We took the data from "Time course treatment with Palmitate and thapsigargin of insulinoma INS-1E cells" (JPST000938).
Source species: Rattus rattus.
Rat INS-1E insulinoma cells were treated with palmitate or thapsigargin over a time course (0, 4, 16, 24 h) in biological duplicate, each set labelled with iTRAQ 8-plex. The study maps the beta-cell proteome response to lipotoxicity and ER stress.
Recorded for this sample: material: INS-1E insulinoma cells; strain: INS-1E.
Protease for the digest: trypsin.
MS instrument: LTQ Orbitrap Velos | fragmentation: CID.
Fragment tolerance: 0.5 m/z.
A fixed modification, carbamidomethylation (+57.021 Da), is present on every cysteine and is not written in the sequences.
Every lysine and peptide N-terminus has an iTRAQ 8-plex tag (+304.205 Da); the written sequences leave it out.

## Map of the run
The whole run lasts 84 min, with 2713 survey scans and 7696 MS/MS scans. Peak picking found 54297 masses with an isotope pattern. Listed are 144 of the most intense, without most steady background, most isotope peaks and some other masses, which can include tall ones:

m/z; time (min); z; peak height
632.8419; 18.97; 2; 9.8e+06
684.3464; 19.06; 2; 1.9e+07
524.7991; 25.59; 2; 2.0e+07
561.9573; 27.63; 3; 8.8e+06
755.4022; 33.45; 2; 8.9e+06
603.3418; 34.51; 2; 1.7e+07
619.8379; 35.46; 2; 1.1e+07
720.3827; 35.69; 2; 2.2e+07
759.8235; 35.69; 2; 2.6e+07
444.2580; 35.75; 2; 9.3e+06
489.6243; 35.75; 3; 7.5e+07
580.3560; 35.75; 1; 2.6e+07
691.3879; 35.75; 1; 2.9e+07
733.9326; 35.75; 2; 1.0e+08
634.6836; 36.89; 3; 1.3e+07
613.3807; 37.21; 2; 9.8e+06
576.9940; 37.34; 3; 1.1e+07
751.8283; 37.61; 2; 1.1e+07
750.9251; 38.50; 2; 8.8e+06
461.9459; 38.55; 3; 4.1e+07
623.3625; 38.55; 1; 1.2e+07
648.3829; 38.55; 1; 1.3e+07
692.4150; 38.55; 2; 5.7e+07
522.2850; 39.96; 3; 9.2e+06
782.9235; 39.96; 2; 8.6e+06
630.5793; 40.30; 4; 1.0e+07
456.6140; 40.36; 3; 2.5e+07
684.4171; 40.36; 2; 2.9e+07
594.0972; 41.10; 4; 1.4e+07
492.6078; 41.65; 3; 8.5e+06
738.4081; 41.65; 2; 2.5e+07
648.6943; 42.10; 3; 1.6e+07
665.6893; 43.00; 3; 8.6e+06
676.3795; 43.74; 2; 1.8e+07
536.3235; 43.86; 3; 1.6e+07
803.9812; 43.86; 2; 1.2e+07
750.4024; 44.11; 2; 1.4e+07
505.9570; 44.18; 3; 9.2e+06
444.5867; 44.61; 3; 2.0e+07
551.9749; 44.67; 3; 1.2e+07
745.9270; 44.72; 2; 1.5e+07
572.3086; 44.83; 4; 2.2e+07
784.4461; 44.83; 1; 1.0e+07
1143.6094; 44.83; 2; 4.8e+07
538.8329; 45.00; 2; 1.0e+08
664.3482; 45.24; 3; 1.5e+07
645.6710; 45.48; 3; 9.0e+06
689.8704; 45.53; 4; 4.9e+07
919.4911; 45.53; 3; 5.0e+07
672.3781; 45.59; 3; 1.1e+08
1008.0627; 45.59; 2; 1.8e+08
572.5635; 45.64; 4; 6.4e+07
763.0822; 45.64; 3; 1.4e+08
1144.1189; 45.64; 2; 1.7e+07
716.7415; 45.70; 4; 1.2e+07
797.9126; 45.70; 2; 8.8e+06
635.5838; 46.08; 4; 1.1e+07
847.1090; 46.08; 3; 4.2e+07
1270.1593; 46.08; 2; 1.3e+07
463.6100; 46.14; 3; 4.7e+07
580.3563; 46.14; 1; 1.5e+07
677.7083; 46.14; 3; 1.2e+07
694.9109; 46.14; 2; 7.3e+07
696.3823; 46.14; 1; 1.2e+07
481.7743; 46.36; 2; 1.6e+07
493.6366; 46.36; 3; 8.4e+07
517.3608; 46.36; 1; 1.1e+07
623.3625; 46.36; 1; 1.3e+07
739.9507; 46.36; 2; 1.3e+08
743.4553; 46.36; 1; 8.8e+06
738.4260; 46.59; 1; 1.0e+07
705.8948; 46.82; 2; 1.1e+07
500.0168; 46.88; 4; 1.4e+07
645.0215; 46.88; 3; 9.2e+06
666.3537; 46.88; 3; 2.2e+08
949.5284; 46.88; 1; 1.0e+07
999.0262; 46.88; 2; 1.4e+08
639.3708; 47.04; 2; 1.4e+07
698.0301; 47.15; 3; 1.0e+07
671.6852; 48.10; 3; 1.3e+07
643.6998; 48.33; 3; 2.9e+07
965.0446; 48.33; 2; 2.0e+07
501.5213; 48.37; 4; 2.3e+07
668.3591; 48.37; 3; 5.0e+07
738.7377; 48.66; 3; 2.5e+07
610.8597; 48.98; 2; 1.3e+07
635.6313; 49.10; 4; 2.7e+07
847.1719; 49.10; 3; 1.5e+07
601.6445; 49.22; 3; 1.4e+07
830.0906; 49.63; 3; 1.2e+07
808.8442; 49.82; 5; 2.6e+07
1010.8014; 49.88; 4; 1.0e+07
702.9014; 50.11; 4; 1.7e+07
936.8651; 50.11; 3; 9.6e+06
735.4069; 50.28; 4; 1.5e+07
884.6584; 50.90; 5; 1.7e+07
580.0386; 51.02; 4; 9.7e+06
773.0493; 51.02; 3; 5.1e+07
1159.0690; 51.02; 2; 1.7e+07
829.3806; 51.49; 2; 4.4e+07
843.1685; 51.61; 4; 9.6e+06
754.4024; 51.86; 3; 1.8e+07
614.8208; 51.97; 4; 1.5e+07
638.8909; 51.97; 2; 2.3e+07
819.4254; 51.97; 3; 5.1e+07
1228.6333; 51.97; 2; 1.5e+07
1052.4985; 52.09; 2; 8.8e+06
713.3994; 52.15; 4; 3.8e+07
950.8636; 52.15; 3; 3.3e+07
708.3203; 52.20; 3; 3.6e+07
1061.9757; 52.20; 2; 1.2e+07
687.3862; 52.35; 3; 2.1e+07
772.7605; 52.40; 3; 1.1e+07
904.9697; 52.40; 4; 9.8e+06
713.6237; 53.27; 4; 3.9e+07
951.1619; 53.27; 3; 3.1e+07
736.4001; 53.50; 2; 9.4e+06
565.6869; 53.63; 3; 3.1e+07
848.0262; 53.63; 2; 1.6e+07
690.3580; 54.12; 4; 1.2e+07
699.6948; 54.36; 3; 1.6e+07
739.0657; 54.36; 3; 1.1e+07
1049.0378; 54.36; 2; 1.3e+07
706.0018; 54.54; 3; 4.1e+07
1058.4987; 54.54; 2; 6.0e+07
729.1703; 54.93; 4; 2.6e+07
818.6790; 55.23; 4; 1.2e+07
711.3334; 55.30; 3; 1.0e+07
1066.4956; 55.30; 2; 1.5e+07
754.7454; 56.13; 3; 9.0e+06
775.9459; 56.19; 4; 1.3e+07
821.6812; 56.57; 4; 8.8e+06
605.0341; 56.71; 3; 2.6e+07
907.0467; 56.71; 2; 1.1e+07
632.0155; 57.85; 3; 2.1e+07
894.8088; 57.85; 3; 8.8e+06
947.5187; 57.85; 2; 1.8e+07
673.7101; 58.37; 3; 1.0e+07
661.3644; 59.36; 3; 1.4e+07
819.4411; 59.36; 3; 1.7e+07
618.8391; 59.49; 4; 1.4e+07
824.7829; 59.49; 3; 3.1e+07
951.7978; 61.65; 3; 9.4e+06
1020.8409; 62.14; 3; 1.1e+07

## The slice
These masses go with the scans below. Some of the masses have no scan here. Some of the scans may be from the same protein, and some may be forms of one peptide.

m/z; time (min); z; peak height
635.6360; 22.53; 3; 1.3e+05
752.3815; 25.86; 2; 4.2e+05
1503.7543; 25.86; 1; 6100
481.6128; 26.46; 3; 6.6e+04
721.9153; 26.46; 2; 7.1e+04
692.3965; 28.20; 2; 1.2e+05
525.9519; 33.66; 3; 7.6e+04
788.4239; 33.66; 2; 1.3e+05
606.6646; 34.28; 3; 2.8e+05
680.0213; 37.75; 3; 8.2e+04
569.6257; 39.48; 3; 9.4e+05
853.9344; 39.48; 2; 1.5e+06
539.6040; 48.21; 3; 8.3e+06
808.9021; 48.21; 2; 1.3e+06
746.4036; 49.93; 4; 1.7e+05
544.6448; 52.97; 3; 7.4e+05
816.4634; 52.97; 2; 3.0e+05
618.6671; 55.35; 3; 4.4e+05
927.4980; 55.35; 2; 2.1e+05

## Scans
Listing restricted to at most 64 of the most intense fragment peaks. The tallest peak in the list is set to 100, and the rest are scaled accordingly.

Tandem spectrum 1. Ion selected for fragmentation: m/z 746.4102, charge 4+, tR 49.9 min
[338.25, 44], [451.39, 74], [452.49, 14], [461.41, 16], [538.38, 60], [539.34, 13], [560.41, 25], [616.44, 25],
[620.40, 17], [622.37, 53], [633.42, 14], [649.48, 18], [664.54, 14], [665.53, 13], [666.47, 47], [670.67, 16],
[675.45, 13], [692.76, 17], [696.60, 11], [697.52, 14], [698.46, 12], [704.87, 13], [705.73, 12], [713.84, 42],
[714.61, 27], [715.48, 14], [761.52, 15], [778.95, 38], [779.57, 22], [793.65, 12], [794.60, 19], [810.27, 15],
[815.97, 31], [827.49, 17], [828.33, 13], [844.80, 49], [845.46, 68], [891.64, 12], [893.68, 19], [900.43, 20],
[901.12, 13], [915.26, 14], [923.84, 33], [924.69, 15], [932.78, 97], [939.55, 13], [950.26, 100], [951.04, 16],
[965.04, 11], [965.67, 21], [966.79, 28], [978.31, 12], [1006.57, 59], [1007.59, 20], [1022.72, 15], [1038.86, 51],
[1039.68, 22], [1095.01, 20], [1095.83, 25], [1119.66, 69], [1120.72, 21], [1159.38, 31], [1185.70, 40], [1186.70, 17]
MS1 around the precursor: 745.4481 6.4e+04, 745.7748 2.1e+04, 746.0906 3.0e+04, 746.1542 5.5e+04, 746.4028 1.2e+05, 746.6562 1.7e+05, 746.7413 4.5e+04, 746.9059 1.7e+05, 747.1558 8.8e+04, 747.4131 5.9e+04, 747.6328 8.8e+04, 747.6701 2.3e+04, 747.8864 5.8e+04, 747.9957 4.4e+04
Leading candidate: GVVDSEDLPLNISREM[Oxidation]LQQSK
Est. probability: 0.90
Other possibilities: none in contention
From: Heat shock protein HSP 90-beta (Hsp90ab1, P34058, Rattus norvegicus) (or a close relative)
Interpreted peaks:
[338.25, 44] (?), [451.39, 74] (y1), [452.49, 14] (y1 isotope), [461.41, 16] (b2), [538.38, 60] (y2), [539.34, 13] (y2 isotope), [560.41, 25] (b3), [616.44, 25] (?),
[620.40, 17] (?), [622.37, 53] (y13^3+), [633.42, 14] (?), [649.48, 18] (y3-NH3), [664.54, 14] (?), [665.53, 13] (?), [666.47, 47] (y3), [670.67, 16] (?),
[675.45, 13] (b4), [692.76, 17] (?), [696.60, 11] (?), [697.52, 14] (?), [698.46, 12] (?), [704.87, 13] (?), [705.73, 12] (?), [713.84, 42] (?),
[714.61, 27] (?), [715.48, 14] (?), [761.52, 15] (?), [778.95, 38] (b12^2+), [779.57, 22] (?), [793.65, 12] (?), [794.60, 19] (y4), [810.27, 15] (?),
[815.97, 31] (?), [827.49, 17] (y11^2+), [828.33, 13] (?), [844.80, 49] (?), [845.46, 68] (?), [891.64, 12] (b14-H2O^2+ or b6), [893.68, 19] (?), [900.43, 20] (?),
[901.12, 13] (?), [915.26, 14] (?), [923.84, 33] (?), [924.69, 15] (?), [932.78, 97] (y13^2+), [939.55, 13] (?), [950.26, 100] (?), [951.04, 16] (?),
[965.04, 11] (b15^2+), [965.67, 21] (?), [966.79, 28] (?), [978.31, 12] (?), [1006.57, 59] (b7), [1007.59, 20] (b7 isotope), [1022.72, 15] (?), [1038.86, 51] (b16^2+),
[1039.68, 22] (?), [1095.01, 20] (?), [1095.83, 25] (?), [1119.66, 69] (b8), [1120.72, 21] (b8 isotope), [1159.38, 31] (b18^2+), [1185.70, 40] (?), [1186.70, 17] (?)

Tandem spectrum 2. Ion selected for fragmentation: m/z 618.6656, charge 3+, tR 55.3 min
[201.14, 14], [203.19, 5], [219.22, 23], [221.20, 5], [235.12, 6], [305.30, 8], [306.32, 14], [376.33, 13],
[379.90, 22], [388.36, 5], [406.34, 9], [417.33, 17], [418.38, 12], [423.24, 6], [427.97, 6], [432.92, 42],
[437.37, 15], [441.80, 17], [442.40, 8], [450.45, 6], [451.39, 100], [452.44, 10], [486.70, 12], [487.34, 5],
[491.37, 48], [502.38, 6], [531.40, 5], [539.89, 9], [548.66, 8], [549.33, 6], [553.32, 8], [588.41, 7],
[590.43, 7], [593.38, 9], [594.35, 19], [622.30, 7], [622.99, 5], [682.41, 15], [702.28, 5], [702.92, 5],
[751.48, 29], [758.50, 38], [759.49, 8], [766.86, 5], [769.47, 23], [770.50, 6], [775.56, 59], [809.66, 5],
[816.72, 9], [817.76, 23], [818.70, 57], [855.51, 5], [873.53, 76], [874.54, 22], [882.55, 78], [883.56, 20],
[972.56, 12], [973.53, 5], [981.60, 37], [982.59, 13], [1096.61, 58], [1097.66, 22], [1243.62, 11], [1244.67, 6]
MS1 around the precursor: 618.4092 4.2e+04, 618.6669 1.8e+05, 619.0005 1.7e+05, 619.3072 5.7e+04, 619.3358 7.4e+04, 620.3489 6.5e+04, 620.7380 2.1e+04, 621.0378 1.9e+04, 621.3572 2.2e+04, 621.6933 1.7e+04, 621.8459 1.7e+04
Leading candidate: TFESLVDFCK
Est. probability: 0.99
Other possibilities: none in contention
From: Hydroxyacyl-coenzyme A dehydrogenase, mitochondrial (Hadh, Q9WVK7, Rattus norvegicus)
Interpreted peaks:
[201.14, 14] (?), [203.19, 5] (?), [219.22, 23] (?), [221.20, 5] (?), [235.12, 6] (?), [305.30, 8] (?), [306.32, 14] (y2^2+), [376.33, 13] (?),
[379.90, 22] (y3^2+), [388.36, 5] (?), [406.34, 9] (b1), [417.33, 17] (?), [418.38, 12] (?), [423.24, 6] (?), [427.97, 6] (?), [432.92, 42] (b5-H2O^2+),
[437.37, 15] (y4^2+), [441.80, 17] (b5^2+), [442.40, 8] (?), [450.45, 6] (?), [451.39, 100] (y1), [452.44, 10] (y1 isotope), [486.70, 12] (y5^2+), [487.34, 5] (?),
[491.37, 48] (b6^2+), [502.38, 6] (?), [531.40, 5] (?), [539.89, 9] (b7-H2O^2+), [548.66, 8] (?), [549.33, 6] (?), [553.32, 8] (b2), [588.41, 7] (?),
[590.43, 7] (?), [593.38, 9] (y2-H2O), [594.35, 19] (y2-NH3), [622.30, 7] (b8^2+), [622.99, 5] (?), [682.41, 15] (b3), [702.28, 5] (?), [702.92, 5] (?),
[751.48, 29] (b4-H2O), [758.50, 38] (y3), [759.49, 8] (y3 isotope), [766.86, 5] (?), [769.47, 23] (b4), [770.50, 6] (b4 isotope), [775.56, 59] (?), [809.66, 5] (?),
[816.72, 9] (?), [817.76, 23] (?), [818.70, 57] (?), [855.51, 5] (y4-H2O), [873.53, 76] (y4), [874.54, 22] (y4 isotope), [882.55, 78] (b5), [883.56, 20] (b5 isotope),
[972.56, 12] (y5), [973.53, 5] (y5 isotope), [981.60, 37] (b6), [982.59, 13] (b6 isotope), [1096.61, 58] (b7), [1097.66, 22] (b7 isotope), [1243.62, 11] (b8), [1244.67, 6] (b8 isotope)

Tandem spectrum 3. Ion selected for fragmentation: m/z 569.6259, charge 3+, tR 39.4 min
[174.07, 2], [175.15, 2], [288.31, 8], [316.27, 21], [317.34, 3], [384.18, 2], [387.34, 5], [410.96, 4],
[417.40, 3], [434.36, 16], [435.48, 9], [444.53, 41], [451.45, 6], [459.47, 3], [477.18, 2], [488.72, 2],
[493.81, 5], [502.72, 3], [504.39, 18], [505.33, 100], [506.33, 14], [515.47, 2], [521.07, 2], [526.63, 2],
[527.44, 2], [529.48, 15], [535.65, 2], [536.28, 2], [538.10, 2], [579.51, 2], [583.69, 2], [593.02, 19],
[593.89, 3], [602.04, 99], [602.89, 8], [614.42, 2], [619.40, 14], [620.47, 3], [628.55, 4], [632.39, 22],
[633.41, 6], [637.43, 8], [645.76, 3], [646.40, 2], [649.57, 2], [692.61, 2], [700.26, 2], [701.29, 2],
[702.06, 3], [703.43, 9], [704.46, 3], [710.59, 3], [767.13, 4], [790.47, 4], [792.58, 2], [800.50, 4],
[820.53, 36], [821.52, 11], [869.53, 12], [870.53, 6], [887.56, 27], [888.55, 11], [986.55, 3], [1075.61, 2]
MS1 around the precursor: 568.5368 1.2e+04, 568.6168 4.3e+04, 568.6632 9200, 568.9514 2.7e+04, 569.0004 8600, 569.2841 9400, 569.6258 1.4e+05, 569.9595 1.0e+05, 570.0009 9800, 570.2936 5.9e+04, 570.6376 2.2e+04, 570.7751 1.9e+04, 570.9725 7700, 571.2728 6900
Leading candidate: EAPW[Dioxidation]PSAQSEIR
Est. probability: 0.80
Other possibilities: none of these (0.20)
From: GTPase activating protein and VPS9 domains 1 (Gapvd1, A0A8I5Y674, Rattus norvegicus), if the peptide is right
Interpreted peaks:
[174.07, 2] (?), [175.15, 2] (?), [288.31, 8] (y2), [316.27, 21] (?), [317.34, 3] (?), [384.18, 2] (?), [387.34, 5] (?), [410.96, 4] (?),
[417.40, 3] (y3), [434.36, 16] (b1), [435.48, 9] (?), [444.53, 41] (y8^2+), [451.45, 6] (?), [459.47, 3] (?), [477.18, 2] (?), [488.72, 2] (?),
[493.81, 5] (b6-H2O^2+), [502.72, 3] (?), [504.39, 18] (y4), [505.33, 100] (b2), [506.33, 14] (b2 isotope), [515.47, 2] (?), [521.07, 2] (?), [526.63, 2] (?),
[527.44, 2] (?), [529.48, 15] (b7-H2O^2+), [535.65, 2] (?), [536.28, 2] (?), [538.10, 2] (?), [579.51, 2] (?), [583.69, 2] (?), [593.02, 19] (y10-H2O^2+),
[593.89, 3] (?), [602.04, 99] (y10^2+), [602.89, 8] (?), [614.42, 2] (?), [619.40, 14] (?), [620.47, 3] (?), [628.55, 4] (?), [632.39, 22] (y5),
[633.41, 6] (y5 isotope), [637.43, 8] (?), [645.76, 3] (?), [646.40, 2] (?), [649.57, 2] (?), [692.61, 2] (?), [700.26, 2] (?), [701.29, 2] (?),
[702.06, 3] (?), [703.43, 9] (y6), [704.46, 3] (y6 isotope), [710.59, 3] (b10^2+), [767.13, 4] (b11^2+), [790.47, 4] (y7), [792.58, 2] (?), [800.50, 4] (?),
[820.53, 36] (b4), [821.52, 11] (b4 isotope), [869.53, 12] (y8-H2O), [870.53, 6] (?), [887.56, 27] (y8), [888.55, 11] (y8 isotope), [986.55, 3] (b6-H2O), [1075.61, 2] (b7)

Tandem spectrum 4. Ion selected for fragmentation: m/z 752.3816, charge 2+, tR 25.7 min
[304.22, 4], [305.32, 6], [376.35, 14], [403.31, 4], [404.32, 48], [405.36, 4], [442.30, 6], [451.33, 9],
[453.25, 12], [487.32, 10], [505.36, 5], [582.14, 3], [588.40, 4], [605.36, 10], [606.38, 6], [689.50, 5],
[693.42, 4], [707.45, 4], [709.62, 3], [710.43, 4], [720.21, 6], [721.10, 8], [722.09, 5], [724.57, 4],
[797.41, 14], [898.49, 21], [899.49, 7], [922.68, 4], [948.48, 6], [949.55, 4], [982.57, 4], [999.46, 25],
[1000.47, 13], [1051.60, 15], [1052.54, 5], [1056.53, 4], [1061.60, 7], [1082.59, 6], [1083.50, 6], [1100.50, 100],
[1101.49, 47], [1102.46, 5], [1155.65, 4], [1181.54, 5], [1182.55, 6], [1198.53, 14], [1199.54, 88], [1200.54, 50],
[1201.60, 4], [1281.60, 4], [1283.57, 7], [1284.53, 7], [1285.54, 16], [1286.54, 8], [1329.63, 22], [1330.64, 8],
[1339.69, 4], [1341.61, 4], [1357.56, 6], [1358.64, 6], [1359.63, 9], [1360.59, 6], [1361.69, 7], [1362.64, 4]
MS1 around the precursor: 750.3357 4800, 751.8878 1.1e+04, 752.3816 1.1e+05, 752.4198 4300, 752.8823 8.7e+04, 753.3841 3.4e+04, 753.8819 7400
Leading candidate: VTTTSQEYDR
Est. probability: 0.99
Other possibilities: none in contention
From: Cyclin-G-associated kinase (Gak, P97874, Rattus norvegicus)
Interpreted peaks:
[304.22, 4] (?), [305.32, 6] (?), [376.35, 14] (a1), [403.31, 4] (?), [404.32, 48] (b1), [405.36, 4] (b1 isotope), [442.30, 6] (?), [451.33, 9] (?),
[453.25, 12] (y3), [487.32, 10] (b2-H2O), [505.36, 5] (b2), [582.14, 3] (y4), [588.40, 4] (b3-H2O), [605.36, 10] (?), [606.38, 6] (b3), [689.50, 5] (b4-H2O),
[693.42, 4] (y5-NH3), [707.45, 4] (b4), [709.62, 3] (?), [710.43, 4] (y5), [720.21, 6] (?), [721.10, 8] (?), [722.09, 5] (?), [724.57, 4] (?),
[797.41, 14] (y6), [898.49, 21] (y7), [899.49, 7] (y7 isotope), [922.68, 4] (b6), [948.48, 6] (?), [949.55, 4] (?), [982.57, 4] (?), [999.46, 25] (y8),
[1000.47, 13] (y8 isotope), [1051.60, 15] (b7), [1052.54, 5] (b7 isotope), [1056.53, 4] (?), [1061.60, 7] (?), [1082.59, 6] (y9-H2O), [1083.50, 6] (?), [1100.50, 100] (y9),
[1101.49, 47] (y9 isotope), [1102.46, 5] (?), [1155.65, 4] (?), [1181.54, 5] (?), [1182.55, 6] (?), [1198.53, 14] (?), [1199.54, 88] (?), [1200.54, 50] (?),
[1201.60, 4] (?), [1281.60, 4] (?), [1283.57, 7] (?), [1284.53, 7] (?), [1285.54, 16] (?), [1286.54, 8] (?), [1329.63, 22] (b9), [1330.64, 8] (b9 isotope),
[1339.69, 4] (?), [1341.61, 4] (?), [1357.56, 6] (?), [1358.64, 6] (?), [1359.63, 9] (?), [1360.59, 6] (?), [1361.69, 7] (?), [1362.64, 4] (?)

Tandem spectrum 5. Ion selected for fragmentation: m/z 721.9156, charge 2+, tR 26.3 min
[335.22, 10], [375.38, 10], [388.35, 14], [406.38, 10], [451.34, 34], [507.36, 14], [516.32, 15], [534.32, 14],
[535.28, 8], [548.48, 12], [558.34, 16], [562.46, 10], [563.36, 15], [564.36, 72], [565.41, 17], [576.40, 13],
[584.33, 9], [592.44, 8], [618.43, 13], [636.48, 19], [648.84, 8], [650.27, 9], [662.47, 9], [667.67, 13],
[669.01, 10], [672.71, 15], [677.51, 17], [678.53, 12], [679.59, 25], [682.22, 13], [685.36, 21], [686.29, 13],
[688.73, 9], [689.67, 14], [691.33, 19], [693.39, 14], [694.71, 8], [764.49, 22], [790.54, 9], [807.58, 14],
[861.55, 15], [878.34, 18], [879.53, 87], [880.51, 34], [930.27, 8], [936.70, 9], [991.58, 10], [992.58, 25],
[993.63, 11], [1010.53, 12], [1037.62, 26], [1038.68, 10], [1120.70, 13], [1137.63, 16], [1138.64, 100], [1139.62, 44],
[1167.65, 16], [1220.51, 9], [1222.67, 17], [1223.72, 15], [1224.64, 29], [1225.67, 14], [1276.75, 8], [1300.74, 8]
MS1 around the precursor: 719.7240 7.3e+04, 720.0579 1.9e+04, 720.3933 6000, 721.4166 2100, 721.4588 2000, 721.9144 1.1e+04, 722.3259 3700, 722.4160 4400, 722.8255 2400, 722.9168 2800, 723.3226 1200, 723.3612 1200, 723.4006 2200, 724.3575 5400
Leading candidate: TTEQDLK
Est. probability: 0.99
Other possibilities: none in contention
From: TAR DNA-binding protein 43 (Tardbp, A0A8I6GLU8, Rattus norvegicus)
Interpreted peaks:
[335.22, 10] (?), [375.38, 10] (?), [388.35, 14] (?), [406.38, 10] (b1), [451.34, 34] (y1), [507.36, 14] (b2), [516.32, 15] (?), [534.32, 14] (?),
[535.28, 8] (?), [548.48, 12] (?), [558.34, 16] (?), [562.46, 10] (?), [563.36, 15] (?), [564.36, 72] (y2), [565.41, 17] (y2 isotope), [576.40, 13] (?),
[584.33, 9] (?), [592.44, 8] (?), [618.43, 13] (b3-H2O), [636.48, 19] (b3), [648.84, 8] (?), [650.27, 9] (?), [662.47, 9] (y3-NH3), [667.67, 13] (?),
[669.01, 10] (?), [672.71, 15] (?), [677.51, 17] (?), [678.53, 12] (?), [679.59, 25] (y3), [682.22, 13] (?), [685.36, 21] (?), [686.29, 13] (?),
[688.73, 9] (?), [689.67, 14] (?), [691.33, 19] (?), [693.39, 14] (?), [694.71, 8] (?), [764.49, 22] (b4), [790.54, 9] (y4-NH3), [807.58, 14] (y4),
[861.55, 15] (b5-H2O), [878.34, 18] (?), [879.53, 87] (b5), [880.51, 34] (b5 isotope), [930.27, 8] (?), [936.70, 9] (y5), [991.58, 10] (?), [992.58, 25] (b6),
[993.63, 11] (b6 isotope), [1010.53, 12] (?), [1037.62, 26] (y6), [1038.68, 10] (y6 isotope), [1120.70, 13] (?), [1137.63, 16] (?), [1138.64, 100] (?), [1139.62, 44] (?),
[1167.65, 16] (?), [1220.51, 9] (?), [1222.67, 17] (?), [1223.72, 15] (?), [1224.64, 29] (?), [1225.67, 14] (?), [1276.75, 8] (?), [1300.74, 8] (?)

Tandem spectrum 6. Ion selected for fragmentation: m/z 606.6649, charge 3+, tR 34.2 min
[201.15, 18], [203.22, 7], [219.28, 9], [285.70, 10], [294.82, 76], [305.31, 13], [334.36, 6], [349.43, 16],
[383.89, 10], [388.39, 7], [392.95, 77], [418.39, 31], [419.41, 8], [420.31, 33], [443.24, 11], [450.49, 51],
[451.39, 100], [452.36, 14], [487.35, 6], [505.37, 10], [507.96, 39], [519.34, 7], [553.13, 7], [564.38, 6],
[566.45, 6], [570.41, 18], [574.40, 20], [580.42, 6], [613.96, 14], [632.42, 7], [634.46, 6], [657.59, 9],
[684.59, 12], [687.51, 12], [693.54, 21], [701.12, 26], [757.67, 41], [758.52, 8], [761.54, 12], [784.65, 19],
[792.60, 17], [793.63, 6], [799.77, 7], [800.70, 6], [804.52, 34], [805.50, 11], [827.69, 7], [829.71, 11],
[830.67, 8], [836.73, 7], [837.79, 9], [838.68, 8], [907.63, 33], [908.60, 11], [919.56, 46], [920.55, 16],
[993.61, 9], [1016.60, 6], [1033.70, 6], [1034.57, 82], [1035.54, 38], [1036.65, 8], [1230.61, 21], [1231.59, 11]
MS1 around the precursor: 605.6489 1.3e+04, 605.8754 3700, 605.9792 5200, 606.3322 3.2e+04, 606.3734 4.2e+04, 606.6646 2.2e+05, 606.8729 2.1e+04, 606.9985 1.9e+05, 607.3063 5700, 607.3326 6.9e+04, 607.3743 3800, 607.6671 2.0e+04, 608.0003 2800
Leading candidate: LSSPDDDPVHK
Est. probability: 0.99
Other possibilities: none in contention
From: a variant or close relative of dipeptidyl-peptidase IV (Dpp9, A0A8I6GBE0, Rattus norvegicus)
Interpreted peaks:
[201.15, 18] (?), [203.22, 7] (?), [219.28, 9] (?), [285.70, 10] (?), [294.82, 76] (?), [305.31, 13] (?), [334.36, 6] (?), [349.43, 16] (?),
[383.89, 10] (?), [388.39, 7] (?), [392.95, 77] (y4^2+), [418.39, 31] (b1), [419.41, 8] (b1 isotope), [420.31, 33] (?), [443.24, 11] (?), [450.49, 51] (y5^2+),
[451.39, 100] (y1), [452.36, 14] (y1 isotope), [487.35, 6] (b2-H2O), [505.37, 10] (b2), [507.96, 39] (y6^2+), [519.34, 7] (?), [553.13, 7] (?), [564.38, 6] (a3),
[566.45, 6] (b8^2+), [570.41, 18] (y2-H2O), [574.40, 20] (b3-H2O), [580.42, 6] (?), [613.96, 14] (y8^2+), [632.42, 7] (?), [634.46, 6] (?), [657.59, 9] (y9^2+),
[684.59, 12] (b10^2+), [687.51, 12] (y3), [693.54, 21] (?), [701.12, 26] (y10^2+), [757.67, 41] (?), [758.52, 8] (?), [761.54, 12] (?), [784.65, 19] (y4),
[792.60, 17] (?), [793.63, 6] (?), [799.77, 7] (?), [800.70, 6] (?), [804.52, 34] (b5), [805.50, 11] (b5 isotope), [827.69, 7] (?), [829.71, 11] (?),
[830.67, 8] (?), [836.73, 7] (?), [837.79, 9] (?), [838.68, 8] (?), [907.63, 33] (?), [908.60, 11] (?), [919.56, 46] (b6), [920.55, 16] (b6 isotope),
[993.61, 9] (?), [1016.60, 6] (b7-H2O), [1033.70, 6] (?), [1034.57, 82] (b7), [1035.54, 38] (b7 isotope), [1036.65, 8] (?), [1230.61, 21] (b9), [1231.59, 11] (b9 isotope)

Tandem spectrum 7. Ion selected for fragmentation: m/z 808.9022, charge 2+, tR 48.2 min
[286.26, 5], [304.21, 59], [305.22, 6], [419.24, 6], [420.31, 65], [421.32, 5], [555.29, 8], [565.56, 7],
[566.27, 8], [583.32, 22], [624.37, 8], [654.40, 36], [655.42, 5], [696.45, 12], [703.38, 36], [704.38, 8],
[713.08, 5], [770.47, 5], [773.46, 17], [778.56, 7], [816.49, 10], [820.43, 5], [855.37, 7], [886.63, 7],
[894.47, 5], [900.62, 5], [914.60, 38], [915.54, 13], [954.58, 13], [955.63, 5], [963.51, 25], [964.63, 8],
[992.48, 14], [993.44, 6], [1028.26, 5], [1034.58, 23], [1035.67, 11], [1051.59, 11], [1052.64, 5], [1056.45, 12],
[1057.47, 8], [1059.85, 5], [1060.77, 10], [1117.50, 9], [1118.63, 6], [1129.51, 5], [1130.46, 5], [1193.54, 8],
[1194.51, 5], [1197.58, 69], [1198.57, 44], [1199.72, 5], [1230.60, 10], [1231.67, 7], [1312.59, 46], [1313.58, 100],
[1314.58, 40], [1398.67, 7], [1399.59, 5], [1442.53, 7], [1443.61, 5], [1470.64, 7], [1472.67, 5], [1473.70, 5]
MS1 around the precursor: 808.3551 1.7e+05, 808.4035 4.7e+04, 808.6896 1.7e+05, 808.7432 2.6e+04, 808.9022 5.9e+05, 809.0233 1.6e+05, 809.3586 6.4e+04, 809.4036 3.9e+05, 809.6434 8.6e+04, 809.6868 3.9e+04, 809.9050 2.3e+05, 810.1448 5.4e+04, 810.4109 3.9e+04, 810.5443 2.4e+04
Leading candidate: DYAFIHFDER
Est. probability: 0.99
Other possibilities: none in contention
From: Heterogeneous nuclear ribonucleoprotein Q (Syncrip, A0A0G2K9J1, Rattus norvegicus)
Interpreted peaks:
[286.26, 5] (y2-H2O), [304.21, 59] (y2), [305.22, 6] (?), [419.24, 6] (y3), [420.31, 65] (b1), [421.32, 5] (b1 isotope), [555.29, 8] (a2), [565.56, 7] (?),
[566.27, 8] (y4), [583.32, 22] (b2), [624.37, 8] (?), [654.40, 36] (b3), [655.42, 5] (b3 isotope), [696.45, 12] (?), [703.38, 36] (y5), [704.38, 8] (y5 isotope),
[713.08, 5] (?), [770.47, 5] (?), [773.46, 17] (a4), [778.56, 7] (?), [816.49, 10] (y6), [820.43, 5] (?), [855.37, 7] (?), [886.63, 7] (a5),
[894.47, 5] (?), [900.62, 5] (?), [914.60, 38] (b5), [915.54, 13] (b5 isotope), [954.58, 13] (?), [955.63, 5] (?), [963.51, 25] (y7), [964.63, 8] (y7 isotope),
[992.48, 14] (?), [993.44, 6] (?), [1028.26, 5] (?), [1034.58, 23] (y8), [1035.67, 11] (y8 isotope), [1051.59, 11] (b6), [1052.64, 5] (b6 isotope), [1056.45, 12] (?),
[1057.47, 8] (?), [1059.85, 5] (?), [1060.77, 10] (?), [1117.50, 9] (?), [1118.63, 6] (?), [1129.51, 5] (?), [1130.46, 5] (?), [1193.54, 8] (?),
[1194.51, 5] (?), [1197.58, 69] (y9), [1198.57, 44] (?), [1199.72, 5] (?), [1230.60, 10] (?), [1231.67, 7] (?), [1312.59, 46] (?), [1313.58, 100] (b8),
[1314.58, 40] (b8 isotope), [1398.67, 7] (?), [1399.59, 5] (?), [1442.53, 7] (?), [1443.61, 5] (?), [1470.64, 7] (?), [1472.67, 5] (?), [1473.70, 5] (?)

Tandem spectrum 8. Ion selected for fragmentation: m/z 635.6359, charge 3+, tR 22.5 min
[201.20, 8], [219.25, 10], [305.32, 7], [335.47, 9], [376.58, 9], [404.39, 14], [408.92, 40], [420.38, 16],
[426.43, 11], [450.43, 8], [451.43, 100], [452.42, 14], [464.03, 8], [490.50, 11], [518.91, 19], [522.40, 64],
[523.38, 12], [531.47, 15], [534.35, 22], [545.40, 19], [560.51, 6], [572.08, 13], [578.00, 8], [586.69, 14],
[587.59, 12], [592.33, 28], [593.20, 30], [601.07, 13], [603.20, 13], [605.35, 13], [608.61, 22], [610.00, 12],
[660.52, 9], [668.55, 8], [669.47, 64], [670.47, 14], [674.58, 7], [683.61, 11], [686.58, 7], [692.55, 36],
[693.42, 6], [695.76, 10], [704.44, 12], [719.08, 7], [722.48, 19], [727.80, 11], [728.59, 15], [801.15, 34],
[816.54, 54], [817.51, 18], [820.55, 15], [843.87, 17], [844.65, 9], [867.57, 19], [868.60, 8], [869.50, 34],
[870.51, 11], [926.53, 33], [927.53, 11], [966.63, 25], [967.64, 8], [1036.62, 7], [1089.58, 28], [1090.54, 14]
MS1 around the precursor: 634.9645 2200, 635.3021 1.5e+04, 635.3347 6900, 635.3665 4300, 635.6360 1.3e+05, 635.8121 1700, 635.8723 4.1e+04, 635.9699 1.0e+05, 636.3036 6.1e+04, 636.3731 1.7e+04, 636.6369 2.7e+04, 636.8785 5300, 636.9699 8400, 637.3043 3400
Leading candidate: DNSTM[Oxidation]GYMM[Dioxidation]AK
Est. probability: 0.65
Other possibilities: DNSTM[Oxidation]GYM[Dioxidation]MAK (0.20)
From: Heat shock protein HSP 90-beta (Hsp90ab1, P34058, Rattus norvegicus)
Interpreted peaks under the best match:
[201.20, 8] (?), [219.25, 10] (?), [305.32, 7] (?), [335.47, 9] (?), [376.58, 9] (?), [404.39, 14] (?), [408.92, 40] (y4^2+), [420.38, 16] (b1),
[426.43, 11] (b5-H2O^2+), [450.43, 8] (?), [451.43, 100] (y1), [452.42, 14] (y1 isotope), [464.03, 8] (b6^2+), [490.50, 11] (y5^2+), [518.91, 19] (y6^2+), [522.40, 64] (y2),
[523.38, 12] (y2 isotope), [531.47, 15] (?), [534.35, 22] (b2), [545.40, 19] (b7^2+), [560.51, 6] (?), [572.08, 13] (?), [578.00, 8] (?), [586.69, 14] (?),
[587.59, 12] (?), [592.33, 28] (y7^2+), [593.20, 30] (?), [601.07, 13] (?), [603.20, 13] (?), [605.35, 13] (?), [608.61, 22] (?), [610.00, 12] (?),
[660.52, 9] (?), [668.55, 8] (y3-NH3), [669.47, 64] (?), [670.47, 14] (?), [674.58, 7] (?), [683.61, 11] (b9-H2O^2+), [686.58, 7] (y9^2+), [692.55, 36] (b9^2+),
[693.42, 6] (?), [695.76, 10] (?), [704.44, 12] (b4-H2O), [719.08, 7] (b10-H2O^2+), [722.48, 19] (b4), [727.80, 11] (b10^2+), [728.59, 15] (?), [801.15, 34] (?),
[816.54, 54] (y4), [817.51, 18] (y4 isotope), [820.55, 15] (?), [843.87, 17] (?), [844.65, 9] (?), [867.57, 19] (?), [868.60, 8] (?), [869.50, 34] (b5),
[870.51, 11] (b5 isotope), [926.53, 33] (b6), [927.53, 11] (b6 isotope), [966.63, 25] (?), [967.64, 8] (?), [1036.62, 7] (y6), [1089.58, 28] (b7), [1090.54, 14] (b7 isotope)

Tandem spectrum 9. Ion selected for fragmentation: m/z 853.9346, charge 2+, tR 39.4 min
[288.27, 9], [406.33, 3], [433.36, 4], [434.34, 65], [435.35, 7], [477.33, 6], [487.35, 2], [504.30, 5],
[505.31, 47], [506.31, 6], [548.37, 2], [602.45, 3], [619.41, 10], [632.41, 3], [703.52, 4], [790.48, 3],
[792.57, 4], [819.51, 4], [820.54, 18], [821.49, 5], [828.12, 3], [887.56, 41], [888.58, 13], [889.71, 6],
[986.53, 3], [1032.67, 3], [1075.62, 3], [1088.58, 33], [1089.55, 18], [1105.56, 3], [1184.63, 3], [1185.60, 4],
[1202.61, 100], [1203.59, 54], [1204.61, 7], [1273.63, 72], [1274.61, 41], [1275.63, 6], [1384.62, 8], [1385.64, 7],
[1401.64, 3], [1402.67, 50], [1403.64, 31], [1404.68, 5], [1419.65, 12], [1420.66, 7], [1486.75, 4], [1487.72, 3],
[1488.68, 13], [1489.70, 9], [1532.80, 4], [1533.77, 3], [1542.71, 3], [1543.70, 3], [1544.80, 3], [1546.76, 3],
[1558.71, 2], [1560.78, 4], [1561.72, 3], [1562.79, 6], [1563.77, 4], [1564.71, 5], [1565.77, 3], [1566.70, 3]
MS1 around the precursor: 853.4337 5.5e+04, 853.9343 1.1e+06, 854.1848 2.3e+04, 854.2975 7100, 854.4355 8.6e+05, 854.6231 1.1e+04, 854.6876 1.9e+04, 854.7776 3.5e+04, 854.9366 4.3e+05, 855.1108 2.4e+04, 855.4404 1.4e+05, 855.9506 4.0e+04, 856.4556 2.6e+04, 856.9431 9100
Leading candidate: EAPW[Dioxidation]PSAQSEIR
Est. probability: 0.90
Other possibilities: none in contention
From: GTPase activating protein and VPS9 domains 1 (Gapvd1, A0A8I5Y674, Rattus norvegicus)
Interpreted peaks:
[288.27, 9] (y2), [406.33, 3] (a1), [433.36, 4] (?), [434.34, 65] (b1), [435.35, 7] (b1 isotope), [477.33, 6] (a2), [487.35, 2] (?), [504.30, 5] (y4),
[505.31, 47] (b2), [506.31, 6] (b2 isotope), [548.37, 2] (?), [602.45, 3] (b3), [619.41, 10] (?), [632.41, 3] (y5), [703.52, 4] (y6), [790.48, 3] (y7),
[792.57, 4] (a4), [819.51, 4] (?), [820.54, 18] (b4), [821.49, 5] (b4 isotope), [828.12, 3] (?), [887.56, 41] (y8), [888.58, 13] (y8 isotope), [889.71, 6] (?),
[986.53, 3] (b6-H2O), [1032.67, 3] (?), [1075.62, 3] (b7), [1088.58, 33] (y9-NH3), [1089.55, 18] (y9-NH3 isotope), [1105.56, 3] (y9), [1184.63, 3] (y10-H2O), [1185.60, 4] (?),
[1202.61, 100] (y10), [1203.59, 54] (?), [1204.61, 7] (?), [1273.63, 72] (y11), [1274.61, 41] (y11 isotope), [1275.63, 6] (?), [1384.62, 8] (?), [1385.64, 7] (?),
[1401.64, 3] (b10-H2O), [1402.67, 50] (b10-NH3), [1403.64, 31] (b10-NH3 isotope), [1404.68, 5] (?), [1419.65, 12] (b10), [1420.66, 7] (b10 isotope), [1486.75, 4] (?), [1487.72, 3] (?),
[1488.68, 13] (?), [1489.70, 9] (?), [1532.80, 4] (b11), [1533.77, 3] (b11 isotope), [1542.71, 3] (?), [1543.70, 3] (?), [1544.80, 3] (?), [1546.76, 3] (?),
[1558.71, 2] (?), [1560.78, 4] (?), [1561.72, 3] (?), [1562.79, 6] (?), [1563.77, 4] (?), [1564.71, 5] (?), [1565.77, 3] (?), [1566.70, 3] (?)

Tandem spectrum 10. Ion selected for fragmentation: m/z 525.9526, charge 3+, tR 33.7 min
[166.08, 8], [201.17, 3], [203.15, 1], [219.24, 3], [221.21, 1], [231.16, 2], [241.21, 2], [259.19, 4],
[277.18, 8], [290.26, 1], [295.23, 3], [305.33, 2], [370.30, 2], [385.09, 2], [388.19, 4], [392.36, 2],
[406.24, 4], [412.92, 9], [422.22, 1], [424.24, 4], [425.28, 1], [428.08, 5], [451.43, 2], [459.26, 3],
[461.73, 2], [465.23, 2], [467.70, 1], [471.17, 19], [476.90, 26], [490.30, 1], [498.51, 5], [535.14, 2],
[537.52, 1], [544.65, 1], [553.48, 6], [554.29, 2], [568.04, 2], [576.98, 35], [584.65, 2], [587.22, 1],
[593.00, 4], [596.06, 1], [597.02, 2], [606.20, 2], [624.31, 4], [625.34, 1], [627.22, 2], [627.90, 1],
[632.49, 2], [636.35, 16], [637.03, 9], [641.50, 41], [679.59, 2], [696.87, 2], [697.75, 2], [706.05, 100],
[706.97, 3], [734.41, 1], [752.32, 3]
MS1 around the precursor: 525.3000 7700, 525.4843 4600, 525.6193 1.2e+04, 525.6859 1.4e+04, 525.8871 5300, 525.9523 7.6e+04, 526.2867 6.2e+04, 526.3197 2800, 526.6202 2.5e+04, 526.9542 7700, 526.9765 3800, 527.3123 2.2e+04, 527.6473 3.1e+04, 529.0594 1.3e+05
Leading candidate: SKQAEEEF
Est. probability: 0.99
Other possibilities: none in contention
From: Threonine--tRNA ligase 1, cytoplasmic (Tars1, Q5XHY5, Rattus norvegicus)
Interpreted peaks:
[166.08, 8] (y1), [201.17, 3] (?), [203.15, 1] (?), [219.24, 3] (?), [221.21, 1] (?), [231.16, 2] (?), [241.21, 2] (?), [259.19, 4] (?),
[277.18, 8] (y2-H2O), [290.26, 1] (?), [295.23, 3] (y2), [305.33, 2] (?), [370.30, 2] (?), [385.09, 2] (?), [388.19, 4] (?), [392.36, 2] (b1),
[406.24, 4] (y3-H2O), [412.92, 9] (b2^2+), [422.22, 1] (?), [424.24, 4] (y3), [425.28, 1] (y3 isotope), [428.08, 5] (?), [451.43, 2] (?), [459.26, 3] (?),
[461.73, 2] (?), [465.23, 2] (?), [467.70, 1] (?), [471.17, 19] (?), [476.90, 26] (b3^2+), [490.30, 1] (?), [498.51, 5] (?), [535.14, 2] (?),
[537.52, 1] (?), [544.65, 1] (?), [553.48, 6] (?), [554.29, 2] (?), [568.04, 2] (?), [576.98, 35] (b5^2+), [584.65, 2] (?), [587.22, 1] (?),
[593.00, 4] (y7^2+), [596.06, 1] (?), [597.02, 2] (?), [606.20, 2] (?), [624.31, 4] (y5), [625.34, 1] (y5 isotope), [627.22, 2] (?), [627.90, 1] (?),
[632.49, 2] (?), [636.35, 16] (?), [637.03, 9] (?), [641.50, 41] (b6^2+), [679.59, 2] (?), [696.87, 2] (?), [697.75, 2] (?), [706.05, 100] (b7^2+),
[706.97, 3] (?), [734.41, 1] (?), [752.32, 3] (y6)

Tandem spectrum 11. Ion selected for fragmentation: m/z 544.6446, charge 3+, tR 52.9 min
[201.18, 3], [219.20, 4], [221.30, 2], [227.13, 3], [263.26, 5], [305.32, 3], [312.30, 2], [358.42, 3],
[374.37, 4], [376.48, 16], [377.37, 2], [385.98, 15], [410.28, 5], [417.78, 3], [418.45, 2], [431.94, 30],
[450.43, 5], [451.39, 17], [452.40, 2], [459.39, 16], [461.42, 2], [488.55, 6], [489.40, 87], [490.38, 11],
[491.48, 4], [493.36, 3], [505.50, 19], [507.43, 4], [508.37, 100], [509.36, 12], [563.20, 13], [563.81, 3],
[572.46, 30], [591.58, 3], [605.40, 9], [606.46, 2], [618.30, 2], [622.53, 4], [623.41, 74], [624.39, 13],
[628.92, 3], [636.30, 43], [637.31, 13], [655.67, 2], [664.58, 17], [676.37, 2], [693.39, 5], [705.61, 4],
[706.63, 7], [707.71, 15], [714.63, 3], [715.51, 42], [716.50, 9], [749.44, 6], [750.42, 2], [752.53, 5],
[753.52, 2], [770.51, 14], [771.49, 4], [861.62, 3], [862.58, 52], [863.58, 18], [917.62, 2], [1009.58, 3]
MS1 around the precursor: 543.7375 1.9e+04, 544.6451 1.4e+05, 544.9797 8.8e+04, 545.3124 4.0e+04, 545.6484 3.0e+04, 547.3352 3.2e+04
Leading candidate: ALPEFFN[Deamidated]GK
Est. probability: 0.99
Other possibilities: none in contention
From: SWI/SNF related, matrix associated, actin dependent regulator of chromatin, subfamily c, member 1 (Predicted), isoform CRA_a (Smarcc1, A6I3D4, Rattus norvegicus)
Interpreted peaks:
[201.18, 3] (?), [219.20, 4] (?), [221.30, 2] (?), [227.13, 3] (?), [263.26, 5] (?), [305.32, 3] (?), [312.30, 2] (?), [358.42, 3] (b4^2+),
[374.37, 4] (?), [376.48, 16] (?), [377.37, 2] (?), [385.98, 15] (y4^2+), [410.28, 5] (?), [417.78, 3] (?), [418.45, 2] (?), [431.94, 30] (b5^2+),
[450.43, 5] (?), [451.39, 17] (y1), [452.40, 2] (y1 isotope), [459.39, 16] (y5^2+), [461.42, 2] (a2), [488.55, 6] (?), [489.40, 87] (b2), [490.38, 11] (?),
[491.48, 4] (?), [493.36, 3] (?), [505.50, 19] (b6^2+), [507.43, 4] (?), [508.37, 100] (y2), [509.36, 12] (y2 isotope), [563.20, 13] (?), [563.81, 3] (?),
[572.46, 30] (y7^2+), [591.58, 3] (?), [605.40, 9] (y3-H2O), [606.46, 2] (?), [618.30, 2] (?), [622.53, 4] (?), [623.41, 74] (y3), [624.39, 13] (y3 isotope),
[628.92, 3] (y8^2+), [636.30, 43] (?), [637.31, 13] (?), [655.67, 2] (?), [664.58, 17] (?), [676.37, 2] (?), [693.39, 5] (?), [705.61, 4] (?),
[706.63, 7] (?), [707.71, 15] (?), [714.63, 3] (?), [715.51, 42] (b4), [716.50, 9] (b4 isotope), [749.44, 6] (?), [750.42, 2] (?), [752.53, 5] (?),
[753.52, 2] (?), [770.51, 14] (y4), [771.49, 4] (y4 isotope), [861.62, 3] (?), [862.58, 52] (b5), [863.58, 18] (b5 isotope), [917.62, 2] (y5), [1009.58, 3] (b6)

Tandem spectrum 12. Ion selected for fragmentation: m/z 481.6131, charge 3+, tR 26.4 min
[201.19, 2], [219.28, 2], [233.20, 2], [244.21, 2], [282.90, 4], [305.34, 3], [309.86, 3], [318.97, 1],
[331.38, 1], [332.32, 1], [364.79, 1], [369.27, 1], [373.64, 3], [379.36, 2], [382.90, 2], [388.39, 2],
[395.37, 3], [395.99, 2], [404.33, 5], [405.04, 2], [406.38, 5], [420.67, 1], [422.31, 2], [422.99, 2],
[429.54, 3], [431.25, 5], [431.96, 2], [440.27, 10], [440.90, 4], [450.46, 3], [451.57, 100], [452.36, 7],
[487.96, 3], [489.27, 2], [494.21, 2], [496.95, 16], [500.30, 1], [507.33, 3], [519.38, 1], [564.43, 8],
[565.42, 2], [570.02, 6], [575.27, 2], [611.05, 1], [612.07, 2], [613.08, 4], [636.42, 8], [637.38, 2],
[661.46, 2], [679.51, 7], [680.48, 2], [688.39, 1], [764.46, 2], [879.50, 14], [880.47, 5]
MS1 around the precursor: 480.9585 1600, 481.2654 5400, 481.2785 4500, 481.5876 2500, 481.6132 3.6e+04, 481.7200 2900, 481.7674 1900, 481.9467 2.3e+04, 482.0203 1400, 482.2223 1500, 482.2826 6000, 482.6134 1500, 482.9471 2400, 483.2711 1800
Same neutral mass as scan 5, in a different charge state and at about the same time. The peaks in common include scan 5's b1, b2, b3, b4, b5, y1, y2 and y3.
Leading candidate: TTEQDLK
Est. probability: 0.99
Other possibilities: none in contention
From: TAR DNA-binding protein 43 (Tardbp, A0A8I6GLU8, Rattus norvegicus)
Interpreted peaks:
[201.19, 2] (?), [219.28, 2] (?), [233.20, 2] (?), [244.21, 2] (?), [282.90, 4] (y2^2+), [305.34, 3] (?), [309.86, 3] (?), [318.97, 1] (?),
[331.38, 1] (?), [332.32, 1] (?), [364.79, 1] (?), [369.27, 1] (?), [373.64, 3] (?), [379.36, 2] (?), [382.90, 2] (b4^2+), [388.39, 2] (?),
[395.37, 3] (?), [395.99, 2] (?), [404.33, 5] (y4^2+), [405.04, 2] (?), [406.38, 5] (b1), [420.67, 1] (?), [422.31, 2] (?), [422.99, 2] (?),
[429.54, 3] (?), [431.25, 5] (b5-H2O^2+), [431.96, 2] (?), [440.27, 10] (b5^2+), [440.90, 4] (?), [450.46, 3] (?), [451.57, 100] (y1), [452.36, 7] (?),
[487.96, 3] (b6-H2O^2+), [489.27, 2] (?), [494.21, 2] (?), [496.95, 16] (b6^2+), [500.30, 1] (?), [507.33, 3] (b2), [519.38, 1] (?), [564.43, 8] (y2),
[565.42, 2] (y2 isotope), [570.02, 6] (?), [575.27, 2] (?), [611.05, 1] (?), [612.07, 2] (?), [613.08, 4] (?), [636.42, 8] (b3), [637.38, 2] (b3 isotope),
[661.46, 2] (?), [679.51, 7] (y3), [680.48, 2] (y3 isotope), [688.39, 1] (?), [764.46, 2] (b4), [879.50, 14] (b5), [880.47, 5] (b5 isotope)

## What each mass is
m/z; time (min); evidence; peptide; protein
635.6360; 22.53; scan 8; DNSTM[Oxidation]GYMM[Dioxidation]AK (site uncertain); Hsp90ab1
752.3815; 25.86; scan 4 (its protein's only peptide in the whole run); VTTTSQEYDR; Gak (rests on one peptide)
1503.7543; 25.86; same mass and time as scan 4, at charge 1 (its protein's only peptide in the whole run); VTTTSQEYDR; Gak (rests on one peptide)
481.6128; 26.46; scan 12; TTEQDLK; Tardbp
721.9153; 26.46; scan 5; TTEQDLK; Tardbp
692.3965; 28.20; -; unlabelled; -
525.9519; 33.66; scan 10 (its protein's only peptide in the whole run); SKQAEEEF; Tars1 (rests on one peptide)
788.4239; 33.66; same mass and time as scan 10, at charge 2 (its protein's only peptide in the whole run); SKQAEEEF; Tars1 (rests on one peptide)
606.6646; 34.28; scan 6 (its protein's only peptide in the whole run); LSSPDDDPVHK; a variant or close relative of Dpp9 (rests on one peptide)
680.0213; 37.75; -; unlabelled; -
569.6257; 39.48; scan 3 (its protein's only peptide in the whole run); EAPW[Dioxidation]PSAQSEIR (uncertain); Gapvd1, if the peptide is right (rests on one peptide)
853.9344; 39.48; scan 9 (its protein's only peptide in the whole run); EAPW[Dioxidation]PSAQSEIR; Gapvd1 (rests on one peptide)
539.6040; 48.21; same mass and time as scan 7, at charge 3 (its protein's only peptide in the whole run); DYAFIHFDER; Syncrip (rests on one peptide)
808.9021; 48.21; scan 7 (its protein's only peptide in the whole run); DYAFIHFDER; Syncrip (rests on one peptide)
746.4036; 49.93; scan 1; GVVDSEDLPLNISREM[Oxidation]LQQSK; Hsp90ab1 (or a close relative)
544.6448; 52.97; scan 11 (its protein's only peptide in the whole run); ALPEFFN[Deamidated]GK; Smarcc1 (rests on one peptide)
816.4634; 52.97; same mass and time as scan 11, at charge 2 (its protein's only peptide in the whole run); ALPEFFN[Deamidated]GK; Smarcc1 (rests on one peptide)
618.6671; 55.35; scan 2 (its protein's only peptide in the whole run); TFESLVDFCK; Hadh (rests on one peptide)
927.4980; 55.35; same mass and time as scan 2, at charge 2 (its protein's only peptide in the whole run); TFESLVDFCK; Hadh (rests on one peptide)

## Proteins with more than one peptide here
- Scans 1 and 8: 2 peptides of Heat shock protein HSP 90-beta (Hsp90ab1, P34058, Rattus norvegicus). These scans cover residues 379-399 and 613-623 of its 724 residues. 1 of the peptides could also come from a close relative.